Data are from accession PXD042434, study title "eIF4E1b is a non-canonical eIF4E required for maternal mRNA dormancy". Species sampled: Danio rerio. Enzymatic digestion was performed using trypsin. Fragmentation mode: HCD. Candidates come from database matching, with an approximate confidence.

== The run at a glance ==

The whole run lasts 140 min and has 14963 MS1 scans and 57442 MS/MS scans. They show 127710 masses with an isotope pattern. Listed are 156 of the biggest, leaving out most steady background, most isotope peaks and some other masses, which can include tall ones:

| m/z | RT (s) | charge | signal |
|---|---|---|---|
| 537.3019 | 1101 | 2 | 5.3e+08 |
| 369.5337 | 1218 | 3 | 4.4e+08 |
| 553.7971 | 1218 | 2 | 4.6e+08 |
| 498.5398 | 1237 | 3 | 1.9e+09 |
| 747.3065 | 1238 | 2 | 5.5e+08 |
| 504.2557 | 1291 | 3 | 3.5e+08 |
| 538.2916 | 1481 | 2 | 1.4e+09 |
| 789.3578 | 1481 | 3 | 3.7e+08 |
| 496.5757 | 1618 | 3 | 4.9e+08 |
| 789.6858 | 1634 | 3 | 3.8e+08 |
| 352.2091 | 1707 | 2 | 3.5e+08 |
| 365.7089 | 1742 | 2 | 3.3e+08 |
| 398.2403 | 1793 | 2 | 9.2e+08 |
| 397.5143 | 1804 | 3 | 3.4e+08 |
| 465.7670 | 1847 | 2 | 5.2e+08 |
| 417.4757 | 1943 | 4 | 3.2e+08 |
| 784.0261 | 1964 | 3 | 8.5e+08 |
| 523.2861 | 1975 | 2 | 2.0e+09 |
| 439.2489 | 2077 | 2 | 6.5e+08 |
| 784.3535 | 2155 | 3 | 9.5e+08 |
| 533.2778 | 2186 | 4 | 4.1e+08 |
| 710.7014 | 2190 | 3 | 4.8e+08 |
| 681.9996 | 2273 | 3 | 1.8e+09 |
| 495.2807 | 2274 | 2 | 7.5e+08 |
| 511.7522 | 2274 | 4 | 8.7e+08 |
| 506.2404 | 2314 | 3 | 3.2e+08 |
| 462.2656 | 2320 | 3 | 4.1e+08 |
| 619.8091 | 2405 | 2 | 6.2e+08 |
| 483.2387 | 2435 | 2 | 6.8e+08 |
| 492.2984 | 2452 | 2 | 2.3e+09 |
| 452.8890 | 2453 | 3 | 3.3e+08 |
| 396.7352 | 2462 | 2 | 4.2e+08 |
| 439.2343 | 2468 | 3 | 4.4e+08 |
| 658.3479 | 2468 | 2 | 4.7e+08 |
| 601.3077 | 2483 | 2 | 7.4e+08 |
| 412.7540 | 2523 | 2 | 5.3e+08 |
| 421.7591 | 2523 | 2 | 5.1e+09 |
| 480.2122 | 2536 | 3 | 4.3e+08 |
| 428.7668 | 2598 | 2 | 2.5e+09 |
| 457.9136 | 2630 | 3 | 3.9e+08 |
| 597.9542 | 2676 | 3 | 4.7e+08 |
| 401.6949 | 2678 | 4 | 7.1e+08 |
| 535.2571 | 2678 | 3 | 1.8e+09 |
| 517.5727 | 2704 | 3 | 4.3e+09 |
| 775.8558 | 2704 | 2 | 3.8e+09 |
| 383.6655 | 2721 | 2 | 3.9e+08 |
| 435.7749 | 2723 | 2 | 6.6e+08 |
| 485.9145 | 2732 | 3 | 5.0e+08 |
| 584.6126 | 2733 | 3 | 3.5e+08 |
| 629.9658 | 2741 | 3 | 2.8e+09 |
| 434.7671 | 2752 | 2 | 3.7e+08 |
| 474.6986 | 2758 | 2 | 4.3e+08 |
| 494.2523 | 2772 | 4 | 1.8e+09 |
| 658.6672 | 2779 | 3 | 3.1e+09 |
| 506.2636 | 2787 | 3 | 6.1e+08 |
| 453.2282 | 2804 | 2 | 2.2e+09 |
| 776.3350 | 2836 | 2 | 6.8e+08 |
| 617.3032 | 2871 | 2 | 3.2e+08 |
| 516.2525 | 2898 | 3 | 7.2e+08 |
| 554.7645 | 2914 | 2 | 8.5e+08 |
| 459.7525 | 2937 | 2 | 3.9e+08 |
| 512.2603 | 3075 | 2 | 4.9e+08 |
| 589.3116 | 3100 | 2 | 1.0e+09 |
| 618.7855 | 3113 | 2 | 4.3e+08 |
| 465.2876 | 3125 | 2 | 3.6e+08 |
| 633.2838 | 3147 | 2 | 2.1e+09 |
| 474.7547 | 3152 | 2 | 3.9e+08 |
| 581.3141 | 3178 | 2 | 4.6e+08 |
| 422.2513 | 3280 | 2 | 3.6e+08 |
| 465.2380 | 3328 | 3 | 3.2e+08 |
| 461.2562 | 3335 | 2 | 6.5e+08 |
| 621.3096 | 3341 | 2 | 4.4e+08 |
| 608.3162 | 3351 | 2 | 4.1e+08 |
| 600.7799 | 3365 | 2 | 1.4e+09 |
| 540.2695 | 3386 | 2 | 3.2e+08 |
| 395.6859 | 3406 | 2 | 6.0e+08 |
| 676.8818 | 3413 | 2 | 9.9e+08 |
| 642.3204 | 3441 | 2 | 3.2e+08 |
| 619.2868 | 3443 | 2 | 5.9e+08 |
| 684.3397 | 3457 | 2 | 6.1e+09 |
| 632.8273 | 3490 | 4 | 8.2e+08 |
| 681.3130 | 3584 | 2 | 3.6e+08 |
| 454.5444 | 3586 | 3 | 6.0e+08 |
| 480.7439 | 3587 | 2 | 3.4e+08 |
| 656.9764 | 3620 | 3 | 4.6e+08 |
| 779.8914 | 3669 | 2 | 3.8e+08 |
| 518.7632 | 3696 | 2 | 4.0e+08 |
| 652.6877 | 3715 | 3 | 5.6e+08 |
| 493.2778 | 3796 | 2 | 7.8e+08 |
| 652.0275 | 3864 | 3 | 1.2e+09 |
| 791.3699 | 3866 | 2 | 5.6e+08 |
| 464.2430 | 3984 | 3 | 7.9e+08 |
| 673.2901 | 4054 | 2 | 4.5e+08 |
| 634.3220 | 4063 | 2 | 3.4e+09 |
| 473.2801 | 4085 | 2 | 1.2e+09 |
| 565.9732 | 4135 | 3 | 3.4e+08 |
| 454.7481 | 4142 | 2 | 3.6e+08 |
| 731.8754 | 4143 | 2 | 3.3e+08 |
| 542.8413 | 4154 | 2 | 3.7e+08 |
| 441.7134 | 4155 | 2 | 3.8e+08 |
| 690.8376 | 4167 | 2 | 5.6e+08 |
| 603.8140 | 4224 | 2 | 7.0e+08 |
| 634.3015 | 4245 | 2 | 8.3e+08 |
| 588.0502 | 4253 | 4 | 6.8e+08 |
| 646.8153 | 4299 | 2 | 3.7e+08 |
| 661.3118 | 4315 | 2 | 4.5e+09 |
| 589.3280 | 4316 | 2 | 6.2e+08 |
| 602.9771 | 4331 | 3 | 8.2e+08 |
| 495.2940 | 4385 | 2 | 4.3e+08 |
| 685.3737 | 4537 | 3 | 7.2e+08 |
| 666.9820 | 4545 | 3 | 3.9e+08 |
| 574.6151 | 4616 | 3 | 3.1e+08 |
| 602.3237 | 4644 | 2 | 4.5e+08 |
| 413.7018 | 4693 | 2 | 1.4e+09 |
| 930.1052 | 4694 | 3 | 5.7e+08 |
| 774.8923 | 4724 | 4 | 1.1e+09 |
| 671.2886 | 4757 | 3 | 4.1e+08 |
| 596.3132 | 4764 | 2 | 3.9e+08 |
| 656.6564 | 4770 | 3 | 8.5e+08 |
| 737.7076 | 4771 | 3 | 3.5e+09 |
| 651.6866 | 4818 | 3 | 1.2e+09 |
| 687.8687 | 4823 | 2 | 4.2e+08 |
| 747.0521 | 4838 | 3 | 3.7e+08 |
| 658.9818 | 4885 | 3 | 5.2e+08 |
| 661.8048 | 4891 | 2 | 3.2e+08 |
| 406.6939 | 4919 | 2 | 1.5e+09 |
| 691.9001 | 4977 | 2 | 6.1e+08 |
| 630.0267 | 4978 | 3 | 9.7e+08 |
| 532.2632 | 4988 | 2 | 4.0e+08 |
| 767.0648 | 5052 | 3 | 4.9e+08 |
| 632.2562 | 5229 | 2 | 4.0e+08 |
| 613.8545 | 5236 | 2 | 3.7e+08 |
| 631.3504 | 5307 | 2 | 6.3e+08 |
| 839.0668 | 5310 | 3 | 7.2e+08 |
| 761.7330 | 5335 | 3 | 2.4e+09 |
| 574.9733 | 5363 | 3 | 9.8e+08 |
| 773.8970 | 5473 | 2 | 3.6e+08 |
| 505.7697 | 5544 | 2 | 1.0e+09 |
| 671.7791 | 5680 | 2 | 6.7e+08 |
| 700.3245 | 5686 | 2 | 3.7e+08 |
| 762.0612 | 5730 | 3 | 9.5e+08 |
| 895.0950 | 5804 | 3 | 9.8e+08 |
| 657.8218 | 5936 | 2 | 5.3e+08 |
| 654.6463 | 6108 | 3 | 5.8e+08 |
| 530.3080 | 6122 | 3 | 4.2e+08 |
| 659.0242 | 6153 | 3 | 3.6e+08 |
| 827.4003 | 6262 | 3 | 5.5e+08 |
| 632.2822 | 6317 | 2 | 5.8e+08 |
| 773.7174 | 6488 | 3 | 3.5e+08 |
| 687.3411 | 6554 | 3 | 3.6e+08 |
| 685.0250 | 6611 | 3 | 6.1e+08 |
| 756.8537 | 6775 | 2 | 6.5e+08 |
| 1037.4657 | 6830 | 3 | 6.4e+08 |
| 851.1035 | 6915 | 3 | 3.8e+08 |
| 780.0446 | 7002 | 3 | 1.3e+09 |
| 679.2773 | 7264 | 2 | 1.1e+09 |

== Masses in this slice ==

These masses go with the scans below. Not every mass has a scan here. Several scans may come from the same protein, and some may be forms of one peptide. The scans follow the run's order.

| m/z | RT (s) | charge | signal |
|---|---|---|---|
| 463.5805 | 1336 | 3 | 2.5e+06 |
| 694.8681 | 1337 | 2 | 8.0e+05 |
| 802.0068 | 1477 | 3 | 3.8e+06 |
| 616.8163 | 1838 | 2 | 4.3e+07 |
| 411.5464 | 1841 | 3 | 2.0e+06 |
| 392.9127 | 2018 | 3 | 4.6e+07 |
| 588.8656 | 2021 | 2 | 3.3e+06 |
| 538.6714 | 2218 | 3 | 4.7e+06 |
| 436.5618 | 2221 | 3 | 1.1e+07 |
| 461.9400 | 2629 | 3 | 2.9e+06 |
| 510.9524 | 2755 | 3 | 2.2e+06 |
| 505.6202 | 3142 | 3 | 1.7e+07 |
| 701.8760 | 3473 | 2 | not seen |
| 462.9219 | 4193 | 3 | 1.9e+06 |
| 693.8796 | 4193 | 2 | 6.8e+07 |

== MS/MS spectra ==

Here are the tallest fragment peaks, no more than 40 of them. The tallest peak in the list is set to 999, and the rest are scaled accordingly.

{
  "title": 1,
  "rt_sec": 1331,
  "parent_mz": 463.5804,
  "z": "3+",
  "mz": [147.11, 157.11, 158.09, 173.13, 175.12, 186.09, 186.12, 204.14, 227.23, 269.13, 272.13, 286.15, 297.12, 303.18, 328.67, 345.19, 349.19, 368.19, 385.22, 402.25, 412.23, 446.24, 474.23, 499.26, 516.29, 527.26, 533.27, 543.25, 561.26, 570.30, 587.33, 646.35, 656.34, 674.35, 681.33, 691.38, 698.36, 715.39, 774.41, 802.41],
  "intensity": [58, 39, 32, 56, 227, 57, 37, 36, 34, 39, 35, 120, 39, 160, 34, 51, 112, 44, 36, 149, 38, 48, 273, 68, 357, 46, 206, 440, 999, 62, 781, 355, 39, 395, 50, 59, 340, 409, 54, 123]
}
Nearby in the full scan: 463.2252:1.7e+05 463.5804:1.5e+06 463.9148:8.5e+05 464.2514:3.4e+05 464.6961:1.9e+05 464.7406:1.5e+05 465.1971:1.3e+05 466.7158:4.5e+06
Assigned peaks:
  175.12 y1
  303.18 y2
  402.25 y3
  516.29 y4
  587.33 y5
  715.39 y6
  345.19 b3
  474.23 b4
  561.26 b5
  674.35 b6
  802.41 b7
  157.11 y1-H2O
  158.09 y1-NH3
  286.15 y2-NH3
  385.22 y3-NH3
  499.26 y4-NH3
  570.30 y5-NH3
  698.36 y6-NH3
  543.25 b5-H2O
  272.13 b5-H2O^2
  656.34 b6-H2O
  328.67 b6-H2O^2
  446.24 a4
  533.27 a5
  646.35 a6
  774.41 a7
  186.09 AN internal
Best hit: RSTESLQANVQR
Confidence: 0.99

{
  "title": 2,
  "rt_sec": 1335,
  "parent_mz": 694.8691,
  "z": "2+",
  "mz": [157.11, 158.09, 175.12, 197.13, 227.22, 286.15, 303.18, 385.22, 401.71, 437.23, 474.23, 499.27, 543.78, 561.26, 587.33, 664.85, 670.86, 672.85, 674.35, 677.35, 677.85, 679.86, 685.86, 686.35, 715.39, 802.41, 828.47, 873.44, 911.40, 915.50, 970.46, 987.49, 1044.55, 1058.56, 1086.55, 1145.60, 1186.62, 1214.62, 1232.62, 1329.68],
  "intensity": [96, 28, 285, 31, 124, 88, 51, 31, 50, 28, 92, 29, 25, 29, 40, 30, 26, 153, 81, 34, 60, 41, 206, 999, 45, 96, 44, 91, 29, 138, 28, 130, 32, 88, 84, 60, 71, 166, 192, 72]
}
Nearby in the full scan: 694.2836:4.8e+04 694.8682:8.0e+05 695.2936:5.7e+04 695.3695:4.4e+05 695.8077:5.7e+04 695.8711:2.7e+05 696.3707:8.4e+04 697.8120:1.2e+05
Same neutral mass as scan 1, at another charge and at about the same time. Recurring here: scan 1's b4, b5, b6, b7, y1, y2, y5 and y6.
Assigned peaks:
  175.12 y1
  303.18 y2
  587.33 y5
  715.39 y6
  828.47 y7
  915.50 y8
  1044.55 y9
  1145.60 y10
  1232.62 y11
  474.23 b4
  561.26 b5
  674.35 b6
  802.41 b7
  401.71 b7^2
  873.44 b8
  437.23 b8^2
  987.49 b9
  1086.55 b10
  543.78 b10^2
  1214.62 b11
  157.11 y1-H2O
  158.09 y1-NH3
  286.15 y2-NH3
  385.22 y3-NH3
  499.27 y4-NH3
  970.46 b9-NH3
  1058.56 a10
  1186.62 a11
  685.86 parent-H2O^2
  686.35 parent-NH3^2
Best hit: RSTESLQANVQR
Confidence: 0.99

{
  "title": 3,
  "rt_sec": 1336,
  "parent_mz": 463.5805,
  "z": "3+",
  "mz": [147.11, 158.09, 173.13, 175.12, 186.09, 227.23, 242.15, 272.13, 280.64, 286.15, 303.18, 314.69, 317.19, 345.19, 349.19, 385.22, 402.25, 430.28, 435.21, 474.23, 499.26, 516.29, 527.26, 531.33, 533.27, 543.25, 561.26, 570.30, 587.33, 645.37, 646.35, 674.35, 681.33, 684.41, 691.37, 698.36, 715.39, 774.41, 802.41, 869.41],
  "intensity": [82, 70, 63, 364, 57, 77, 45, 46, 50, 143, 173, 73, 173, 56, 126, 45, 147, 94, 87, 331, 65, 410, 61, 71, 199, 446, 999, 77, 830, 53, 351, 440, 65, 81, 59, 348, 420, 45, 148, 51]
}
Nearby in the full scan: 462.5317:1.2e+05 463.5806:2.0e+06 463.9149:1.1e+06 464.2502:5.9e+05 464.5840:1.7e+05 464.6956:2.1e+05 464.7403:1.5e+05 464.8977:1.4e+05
Same precursor as scan 1 and at about the same time. The peaks in common include that scan's b6, b7, y1, y2, y3, y4, y5 and y6.
Assigned peaks:
  175.12 y1
  303.18 y2
  402.25 y3
  516.29 y4
  587.33 y5
  715.39 y6
  345.19 b3
  474.23 b4
  561.26 b5
  674.35 b6
  802.41 b7
  158.09 y1-NH3
  286.15 y2-NH3
  385.22 y3-NH3
  499.26 y4-NH3
  570.30 y5-NH3
  698.36 y6-NH3
  543.25 b5-H2O
  272.13 b5-H2O^2
  317.19 a3
  533.27 a5
  646.35 a6
  774.41 a7
  186.09 AN internal
  242.15 LQ internal
Best hit: RSTESLQANVQR
Confidence: 0.99

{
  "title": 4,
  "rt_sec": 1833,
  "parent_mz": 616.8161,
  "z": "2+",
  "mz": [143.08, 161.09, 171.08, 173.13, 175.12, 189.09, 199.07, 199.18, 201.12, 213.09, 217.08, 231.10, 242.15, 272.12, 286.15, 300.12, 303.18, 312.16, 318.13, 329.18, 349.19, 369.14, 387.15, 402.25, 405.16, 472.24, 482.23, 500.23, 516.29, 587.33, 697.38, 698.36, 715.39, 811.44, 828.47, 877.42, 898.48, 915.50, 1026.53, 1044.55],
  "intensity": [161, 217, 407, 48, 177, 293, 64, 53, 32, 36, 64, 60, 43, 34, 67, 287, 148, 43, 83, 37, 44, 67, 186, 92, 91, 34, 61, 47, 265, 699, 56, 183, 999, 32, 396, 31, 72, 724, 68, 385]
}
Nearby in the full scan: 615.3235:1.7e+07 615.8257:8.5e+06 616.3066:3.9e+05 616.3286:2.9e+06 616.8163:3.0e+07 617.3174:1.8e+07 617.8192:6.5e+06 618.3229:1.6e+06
Compared with scan 1, this peptide measures about 156.10 Da lighter. Recurring here: that scan's y1, y2, y3, y4, y5 and y6. Moved by the same mass: scan 1's b3 to 189.09 (b2 here), b4 to 318.13 (b3 here), b5 to 405.16 (b4 here).
Assigned peaks:
  175.12 y1
  303.18 y2
  402.25 y3
  516.29 y4
  587.33 y5
  715.39 y6
  828.47 y7
  915.50 y8
  1044.55 y9
  189.09 b2
  318.13 b3
  405.16 b4
  286.15 y2-NH3
  698.36 y6-NH3
  811.44 y7-NH3
  898.48 y8-NH3
  1026.53 y9-H2O
  171.08 b2-H2O
  300.12 b3-H2O
  387.15 b4-H2O
  500.23 b5-H2O
  161.09 a2
  173.13 SL-CO internal
  199.07 ES-H2O internal
  201.12 SL internal
  213.09 TE-H2O internal
  217.08 ES internal
  231.10 TE internal
  242.15 LQ internal
  329.18 SLQ internal
Best hit: STESLQANVQR
Confidence: 0.99

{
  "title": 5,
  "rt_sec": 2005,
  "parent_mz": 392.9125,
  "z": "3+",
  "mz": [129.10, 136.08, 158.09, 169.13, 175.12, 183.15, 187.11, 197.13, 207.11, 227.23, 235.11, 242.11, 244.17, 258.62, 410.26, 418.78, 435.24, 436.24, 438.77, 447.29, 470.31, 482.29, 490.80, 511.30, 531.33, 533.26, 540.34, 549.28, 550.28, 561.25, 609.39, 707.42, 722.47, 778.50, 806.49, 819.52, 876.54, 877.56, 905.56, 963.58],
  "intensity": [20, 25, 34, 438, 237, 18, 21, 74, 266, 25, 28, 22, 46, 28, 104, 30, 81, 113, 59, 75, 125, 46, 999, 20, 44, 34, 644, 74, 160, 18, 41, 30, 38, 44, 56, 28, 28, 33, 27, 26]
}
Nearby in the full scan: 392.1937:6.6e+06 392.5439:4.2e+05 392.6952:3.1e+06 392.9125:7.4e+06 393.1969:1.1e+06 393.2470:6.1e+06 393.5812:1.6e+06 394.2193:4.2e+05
Assigned peaks:
  175.12 y1
  470.31 y4
  418.78 y7^2
  447.29 y8^2
  490.80 y9^2
  540.34 y10^2
  197.13 b2
  707.42 b7
  158.09 y1-NH3
  609.39 y5-NH3
  722.47 y6-NH3
  819.52 y7-NH3
  410.26 y7-NH3^2
  876.54 y8-NH3
  438.77 y8-NH3^2
  963.58 y9-NH3
  482.29 y9-NH3^2
  531.33 y10-H2O^2
  169.13 a2
  187.11 VS internal
  242.11 SGP internal
Best hit: PVSGPLRPVVR
Confidence: 0.99

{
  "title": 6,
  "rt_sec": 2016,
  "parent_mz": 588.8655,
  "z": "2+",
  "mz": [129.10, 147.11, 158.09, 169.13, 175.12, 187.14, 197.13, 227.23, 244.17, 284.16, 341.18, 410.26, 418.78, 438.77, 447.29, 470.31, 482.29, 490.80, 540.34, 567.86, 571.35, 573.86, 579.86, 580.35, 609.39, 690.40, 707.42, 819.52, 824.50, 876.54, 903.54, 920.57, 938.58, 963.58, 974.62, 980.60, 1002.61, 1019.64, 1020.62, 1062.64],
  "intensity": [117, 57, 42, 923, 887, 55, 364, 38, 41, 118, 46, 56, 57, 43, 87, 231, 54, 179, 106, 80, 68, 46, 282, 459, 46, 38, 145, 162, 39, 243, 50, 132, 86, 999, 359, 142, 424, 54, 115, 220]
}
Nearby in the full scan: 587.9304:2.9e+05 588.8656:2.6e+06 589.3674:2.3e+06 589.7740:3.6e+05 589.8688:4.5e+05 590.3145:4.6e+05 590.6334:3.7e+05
Same neutral mass as scan 5, at another charge and at about the same time. Shared peaks include that scan's b2, b7, y1, y4, y7^2, y8^2, y9^2 and y10^2.
Assigned peaks:
  175.12 y1
  470.31 y4
  418.78 y7^2
  447.29 y8^2
  980.60 y9
  490.80 y9^2
  540.34 y10^2
  197.13 b2
  284.16 b3
  341.18 b4
  707.42 b7
  903.54 b9
  1002.61 b10
  158.09 y1-NH3
  609.39 y5-NH3
  819.52 y7-NH3
  410.26 y7-NH3^2
  876.54 y8-NH3
  438.77 y8-NH3^2
  963.58 y9-NH3
  482.29 y9-NH3^2
  1062.64 y10-NH3
  690.40 b7-NH3
  169.13 a2
  974.62 a10
  579.86 parent-H2O^2
  580.35 parent-NH3^2
Best hit: PVSGPLRPVVR
Confidence: 0.99

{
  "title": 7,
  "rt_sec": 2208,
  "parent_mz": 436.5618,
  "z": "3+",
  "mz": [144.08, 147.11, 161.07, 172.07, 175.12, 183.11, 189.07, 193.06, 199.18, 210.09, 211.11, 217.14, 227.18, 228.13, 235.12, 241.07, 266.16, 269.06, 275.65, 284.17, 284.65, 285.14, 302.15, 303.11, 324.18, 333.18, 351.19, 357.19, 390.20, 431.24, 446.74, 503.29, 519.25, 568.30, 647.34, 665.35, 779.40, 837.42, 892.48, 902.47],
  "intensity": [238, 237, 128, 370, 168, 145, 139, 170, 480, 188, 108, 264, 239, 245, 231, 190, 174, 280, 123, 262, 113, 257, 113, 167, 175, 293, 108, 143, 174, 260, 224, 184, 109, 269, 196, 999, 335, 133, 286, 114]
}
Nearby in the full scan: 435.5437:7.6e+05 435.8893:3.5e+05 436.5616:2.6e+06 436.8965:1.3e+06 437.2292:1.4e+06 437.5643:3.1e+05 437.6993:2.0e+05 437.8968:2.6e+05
Assigned peaks:
  147.11 y1
  284.17 y2
  431.24 y3
  568.30 y4
  284.65 y4^2
  665.35 y5
  333.18 y5^2
  779.40 y6
  390.20 y6^2
  892.48 y7
  446.74 y7^2
  503.29 y8^2
  172.07 b2
  303.11 b3
  266.16 y2-H2O
  144.08 a2
  161.07 GM-CO internal
  189.07 GM internal
  199.18 IL-CO internal
  227.18 IL internal
  228.13 LN internal
  235.12 PH internal
  285.14 HF internal
  302.15 GMI internal
  519.25 PHFH internal
Best hit: NGMILNPHFHK
Confidence: 0.99

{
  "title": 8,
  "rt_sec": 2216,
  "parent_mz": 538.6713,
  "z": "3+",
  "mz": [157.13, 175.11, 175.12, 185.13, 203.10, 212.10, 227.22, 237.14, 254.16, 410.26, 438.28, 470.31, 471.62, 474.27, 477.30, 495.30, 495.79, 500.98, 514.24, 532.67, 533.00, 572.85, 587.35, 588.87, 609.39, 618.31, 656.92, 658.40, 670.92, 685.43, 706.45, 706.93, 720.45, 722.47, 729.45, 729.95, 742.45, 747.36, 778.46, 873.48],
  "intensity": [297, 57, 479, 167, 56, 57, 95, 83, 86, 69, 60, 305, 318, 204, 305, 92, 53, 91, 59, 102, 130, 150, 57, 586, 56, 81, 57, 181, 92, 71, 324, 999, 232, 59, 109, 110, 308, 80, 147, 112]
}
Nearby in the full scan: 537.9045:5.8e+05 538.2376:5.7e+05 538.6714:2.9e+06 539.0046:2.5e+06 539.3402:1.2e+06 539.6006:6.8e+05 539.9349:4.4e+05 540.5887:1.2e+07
Against scan 6, the neutral mass is about 437.28 Da heavier. Recurring here: scan 6's y1 and y4. Moved by the same mass: scan 6's b4 to 778.46 (b8 here).
Assigned peaks:
  175.12 y1
  470.31 y4
  588.87 y11^2
  477.30 y13^3
  500.98 y14^3
  185.13 b2
  438.28 b4
  778.46 b8
  572.85 b11^2
  670.92 b13^2
  720.45 b14^2
  609.39 y5-NH3
  722.47 y6-NH3
  410.26 y7-NH3^2
  658.40 y12-NH3^2
  706.93 y13-NH3^2
  742.45 y14-NH3^2
  157.13 a2
  532.67 parent-H2O^3
  533.00 parent-NH3^3
  254.16 PR internal
Best hit: IAPRPVSGPLRPVVR
Confidence: 0.90

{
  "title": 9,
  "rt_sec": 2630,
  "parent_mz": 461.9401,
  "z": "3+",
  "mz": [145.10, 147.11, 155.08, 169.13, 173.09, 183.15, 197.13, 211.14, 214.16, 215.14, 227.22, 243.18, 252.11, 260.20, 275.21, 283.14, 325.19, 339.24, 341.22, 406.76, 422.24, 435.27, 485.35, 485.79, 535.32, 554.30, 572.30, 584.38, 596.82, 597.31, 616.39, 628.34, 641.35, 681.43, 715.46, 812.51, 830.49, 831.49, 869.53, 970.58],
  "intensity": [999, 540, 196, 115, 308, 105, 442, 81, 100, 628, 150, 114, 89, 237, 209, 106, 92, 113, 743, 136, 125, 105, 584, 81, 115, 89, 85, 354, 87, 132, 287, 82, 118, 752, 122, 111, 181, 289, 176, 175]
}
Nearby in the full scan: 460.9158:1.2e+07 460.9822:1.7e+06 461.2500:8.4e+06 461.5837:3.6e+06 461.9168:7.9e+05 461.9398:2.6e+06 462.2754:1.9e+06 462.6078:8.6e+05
Assigned peaks:
  147.11 y1
  275.21 y2
  485.35 y4
  243.18 y4^2
  616.39 y5
  715.46 y6
  812.51 y7
  406.76 y7^2
  869.53 y8
  435.27 y8^2
  970.58 y9
  485.79 y9^2
  173.09 b2
  572.30 b6
  155.08 b2-H2O
  283.14 b3-H2O
  554.30 b6-H2O
  145.10 a2
  169.13 PV-CO internal
  183.15 PI-CO internal
  197.13 PV internal
  211.14 PI internal
  215.14 LT internal
  339.24 PIK internal
Best hit: ATQLTGPVMPIKK
Confidence: 0.99

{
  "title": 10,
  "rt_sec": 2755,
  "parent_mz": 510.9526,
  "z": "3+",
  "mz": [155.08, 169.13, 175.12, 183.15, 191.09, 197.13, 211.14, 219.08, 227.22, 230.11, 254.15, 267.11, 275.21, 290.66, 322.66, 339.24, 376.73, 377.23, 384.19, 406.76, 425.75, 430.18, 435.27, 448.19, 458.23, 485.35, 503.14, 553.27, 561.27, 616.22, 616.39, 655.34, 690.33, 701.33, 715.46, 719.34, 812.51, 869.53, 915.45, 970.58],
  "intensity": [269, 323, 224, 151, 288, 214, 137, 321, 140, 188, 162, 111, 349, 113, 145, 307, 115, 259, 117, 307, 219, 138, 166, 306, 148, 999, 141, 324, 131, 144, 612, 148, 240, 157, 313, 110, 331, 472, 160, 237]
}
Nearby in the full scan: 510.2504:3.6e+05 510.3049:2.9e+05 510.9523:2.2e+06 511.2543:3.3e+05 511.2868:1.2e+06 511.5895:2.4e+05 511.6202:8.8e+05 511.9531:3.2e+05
Compared with scan 9, this peptide measures about 147.04 Da heavier. Recurring here: scan 9's y4, y5, y6, y7, y7^2, y8, y8^2 and y9. Moved by the same mass: that scan's b6 to 719.34 (b7 here).
Assigned peaks:
  275.21 y2
  485.35 y4
  616.39 y5
  715.46 y6
  812.51 y7
  406.76 y7^2
  869.53 y8
  435.27 y8^2
  970.58 y9
  219.08 b2
  448.19 b4
  561.27 b5
  719.34 b7
  155.08 b2-CH4SO
  384.19 b4-CH4SO
  430.18 b4-H2O
  701.33 b7-H2O
  191.09 a2
  169.13 PV-CO internal
  183.15 PI-CO internal
  197.13 PV internal
  211.14 PI internal
  230.11 TQ internal
  254.15 GPV internal
  339.24 PIK internal
Best hit: M(ox)ATQLTGPVMPIKK
Confidence: 0.99

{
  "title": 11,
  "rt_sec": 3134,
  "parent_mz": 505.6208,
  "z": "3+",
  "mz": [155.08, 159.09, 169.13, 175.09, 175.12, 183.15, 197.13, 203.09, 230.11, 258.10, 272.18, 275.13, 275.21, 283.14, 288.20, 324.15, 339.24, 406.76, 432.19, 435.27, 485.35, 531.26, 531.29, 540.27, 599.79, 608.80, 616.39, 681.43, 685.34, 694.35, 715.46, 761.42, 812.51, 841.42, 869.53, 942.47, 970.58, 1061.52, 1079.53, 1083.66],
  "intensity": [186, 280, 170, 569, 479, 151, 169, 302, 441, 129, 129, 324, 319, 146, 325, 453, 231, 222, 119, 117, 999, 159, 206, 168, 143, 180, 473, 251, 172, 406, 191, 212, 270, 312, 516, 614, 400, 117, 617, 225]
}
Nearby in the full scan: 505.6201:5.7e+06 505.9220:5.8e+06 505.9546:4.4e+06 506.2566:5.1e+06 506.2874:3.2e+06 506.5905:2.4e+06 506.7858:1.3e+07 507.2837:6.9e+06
Compared with scan 10, this peptide measures about 16.00 Da lighter. Recurring here: that scan's y4, y5, y6, y7, y7^2, y8, y8^2 and y9. Shifted by that mass: that scan's b2 to 203.09, b4 to 432.19.
Assigned peaks:
  275.21 y2
  485.35 y4
  616.39 y5
  715.46 y6
  812.51 y7
  406.76 y7^2
  869.53 y8
  435.27 y8^2
  970.58 y9
  1083.66 y10
  203.09 b2
  432.19 b4
  685.34 b7-H2O
  175.09 a2
  155.08 GP internal
  169.13 PV-CO internal
  197.13 PV internal
  230.11 TQ internal
  339.24 PIK internal
Best hit: MATQLTGPVMPIKK
Confidence: 0.99

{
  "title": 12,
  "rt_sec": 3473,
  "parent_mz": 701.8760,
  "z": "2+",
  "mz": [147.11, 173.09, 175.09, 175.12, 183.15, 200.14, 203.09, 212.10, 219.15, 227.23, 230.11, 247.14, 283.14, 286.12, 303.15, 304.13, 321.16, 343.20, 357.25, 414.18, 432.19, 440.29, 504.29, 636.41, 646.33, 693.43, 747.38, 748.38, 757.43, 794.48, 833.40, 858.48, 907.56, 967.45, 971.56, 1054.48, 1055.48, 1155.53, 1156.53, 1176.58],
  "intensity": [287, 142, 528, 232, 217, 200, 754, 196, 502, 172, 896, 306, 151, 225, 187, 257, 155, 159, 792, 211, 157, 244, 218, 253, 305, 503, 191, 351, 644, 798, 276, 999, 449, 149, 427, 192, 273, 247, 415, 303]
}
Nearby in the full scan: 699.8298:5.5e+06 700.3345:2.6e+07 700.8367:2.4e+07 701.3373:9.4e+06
Relative to scan 11, this peptide measures about 112.10 Da lighter. Recurring here: that scan's b2 and b4. Moved by the same mass: that scan's y5 to 504.29 (y4 here), y8 to 757.43 (y7 here), y9 to 858.48 (y8 here), y10 to 971.56 (y9 here).
Assigned peaks:
  147.11 y1
  357.25 y3
  504.29 y4
  757.43 y7
  858.48 y8
  971.56 y9
  203.09 b2
  304.13 b3
  432.19 b4
  646.33 b6
  440.29 y4-CH4SO
  636.41 y6-CH4SO
  693.43 y7-CH4SO
  794.48 y8-CH4SO
  907.56 y9-CH4SO
  286.12 b3-H2O
  414.18 b4-H2O
  175.09 a2
  173.09 AT internal
  212.10 TQ-H2O internal
  230.11 TQ internal
  343.20 TQL internal
Best hit: MATQLTGPVM(ox)PIK
Confidence: 0.99

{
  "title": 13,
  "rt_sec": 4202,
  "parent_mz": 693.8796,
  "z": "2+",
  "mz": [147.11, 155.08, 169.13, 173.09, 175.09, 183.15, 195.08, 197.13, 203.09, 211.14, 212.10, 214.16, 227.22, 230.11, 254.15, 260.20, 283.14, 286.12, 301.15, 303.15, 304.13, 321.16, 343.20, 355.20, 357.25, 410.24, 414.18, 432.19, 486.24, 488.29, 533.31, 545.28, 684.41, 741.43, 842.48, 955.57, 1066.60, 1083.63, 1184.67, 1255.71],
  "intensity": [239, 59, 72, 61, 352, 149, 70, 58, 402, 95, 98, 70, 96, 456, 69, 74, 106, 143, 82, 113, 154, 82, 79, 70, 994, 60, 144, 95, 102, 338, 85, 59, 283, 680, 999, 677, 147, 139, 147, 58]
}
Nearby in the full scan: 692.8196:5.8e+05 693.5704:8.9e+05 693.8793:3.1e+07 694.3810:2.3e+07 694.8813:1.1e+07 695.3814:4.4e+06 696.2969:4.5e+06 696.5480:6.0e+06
Against scan 12, this peptide measures about 15.99 Da lighter. Shared peaks include scan 12's b2, b3, b4, y1 and y3. Shifted by that mass: scan 12's y4 to 488.29, y7 to 741.43, y8 to 842.48, y9 to 955.57.
Assigned peaks:
  147.11 y1
  260.20 y2
  357.25 y3
  488.29 y4
  684.41 y6
  741.43 y7
  842.48 y8
  955.57 y9
  1083.63 y10
  1184.67 y11
  1255.71 y12
  203.09 b2
  304.13 b3
  432.19 b4
  545.28 b5
  1066.60 y10-NH3
  533.31 y10-H2O^2
  286.12 b3-H2O
  414.18 b4-H2O
  175.09 a2
  155.08 GP internal
  169.13 PV-CO internal
  173.09 AT internal
  183.15 PI-CO internal
  197.13 PV internal
  211.14 PI internal
  212.10 TQ-H2O internal
  230.11 TQ internal
  254.15 GPV internal
  283.14 ATQ-H2O internal
  301.15 ATQ internal
  343.20 TQL internal
  355.20 TGPV internal
Best hit: MATQLTGPVMPIK
Confidence: 0.99

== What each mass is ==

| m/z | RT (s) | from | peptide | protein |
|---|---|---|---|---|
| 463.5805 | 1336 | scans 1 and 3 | RSTESLQANVQR | rpl13 |
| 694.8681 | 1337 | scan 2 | RSTESLQANVQR | rpl13 |
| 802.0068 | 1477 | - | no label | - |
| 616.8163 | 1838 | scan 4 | STESLQANVQR | rpl13 |
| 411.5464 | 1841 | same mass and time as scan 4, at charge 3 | STESLQANVQR | rpl13 |
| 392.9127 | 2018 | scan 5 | PVSGPLRPVVR | rpl13 |
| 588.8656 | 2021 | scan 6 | PVSGPLRPVVR | rpl13 |
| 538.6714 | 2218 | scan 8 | IAPRPVSGPLRPVVR | rpl13 |
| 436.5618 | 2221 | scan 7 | NGMILNPHFHK | rpl13 |
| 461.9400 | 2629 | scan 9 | ATQLTGPVMPIKK | rpl13 |
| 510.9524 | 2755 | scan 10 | M(ox)ATQLTGPVMPIKK | rpl13 |
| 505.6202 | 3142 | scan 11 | MATQLTGPVMPIKK | rpl13 |
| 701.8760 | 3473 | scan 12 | MATQLTGPVM(ox)PIK | rpl13 |
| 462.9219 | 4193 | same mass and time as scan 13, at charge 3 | MATQLTGPVMPIK | rpl13 |
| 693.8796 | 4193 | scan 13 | MATQLTGPVMPIK | rpl13 |

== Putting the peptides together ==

- Scans 1, 2, 3, 4, 5, 6, 7, 8, 9, 10, 11, 12 and 13: 8 peptides of Large ribosomal subunit protein eL13 (rpl13, Q90Z10). These scans cover residues 6-16, 46-60, 105-116 and 146-159 of its 211 residues.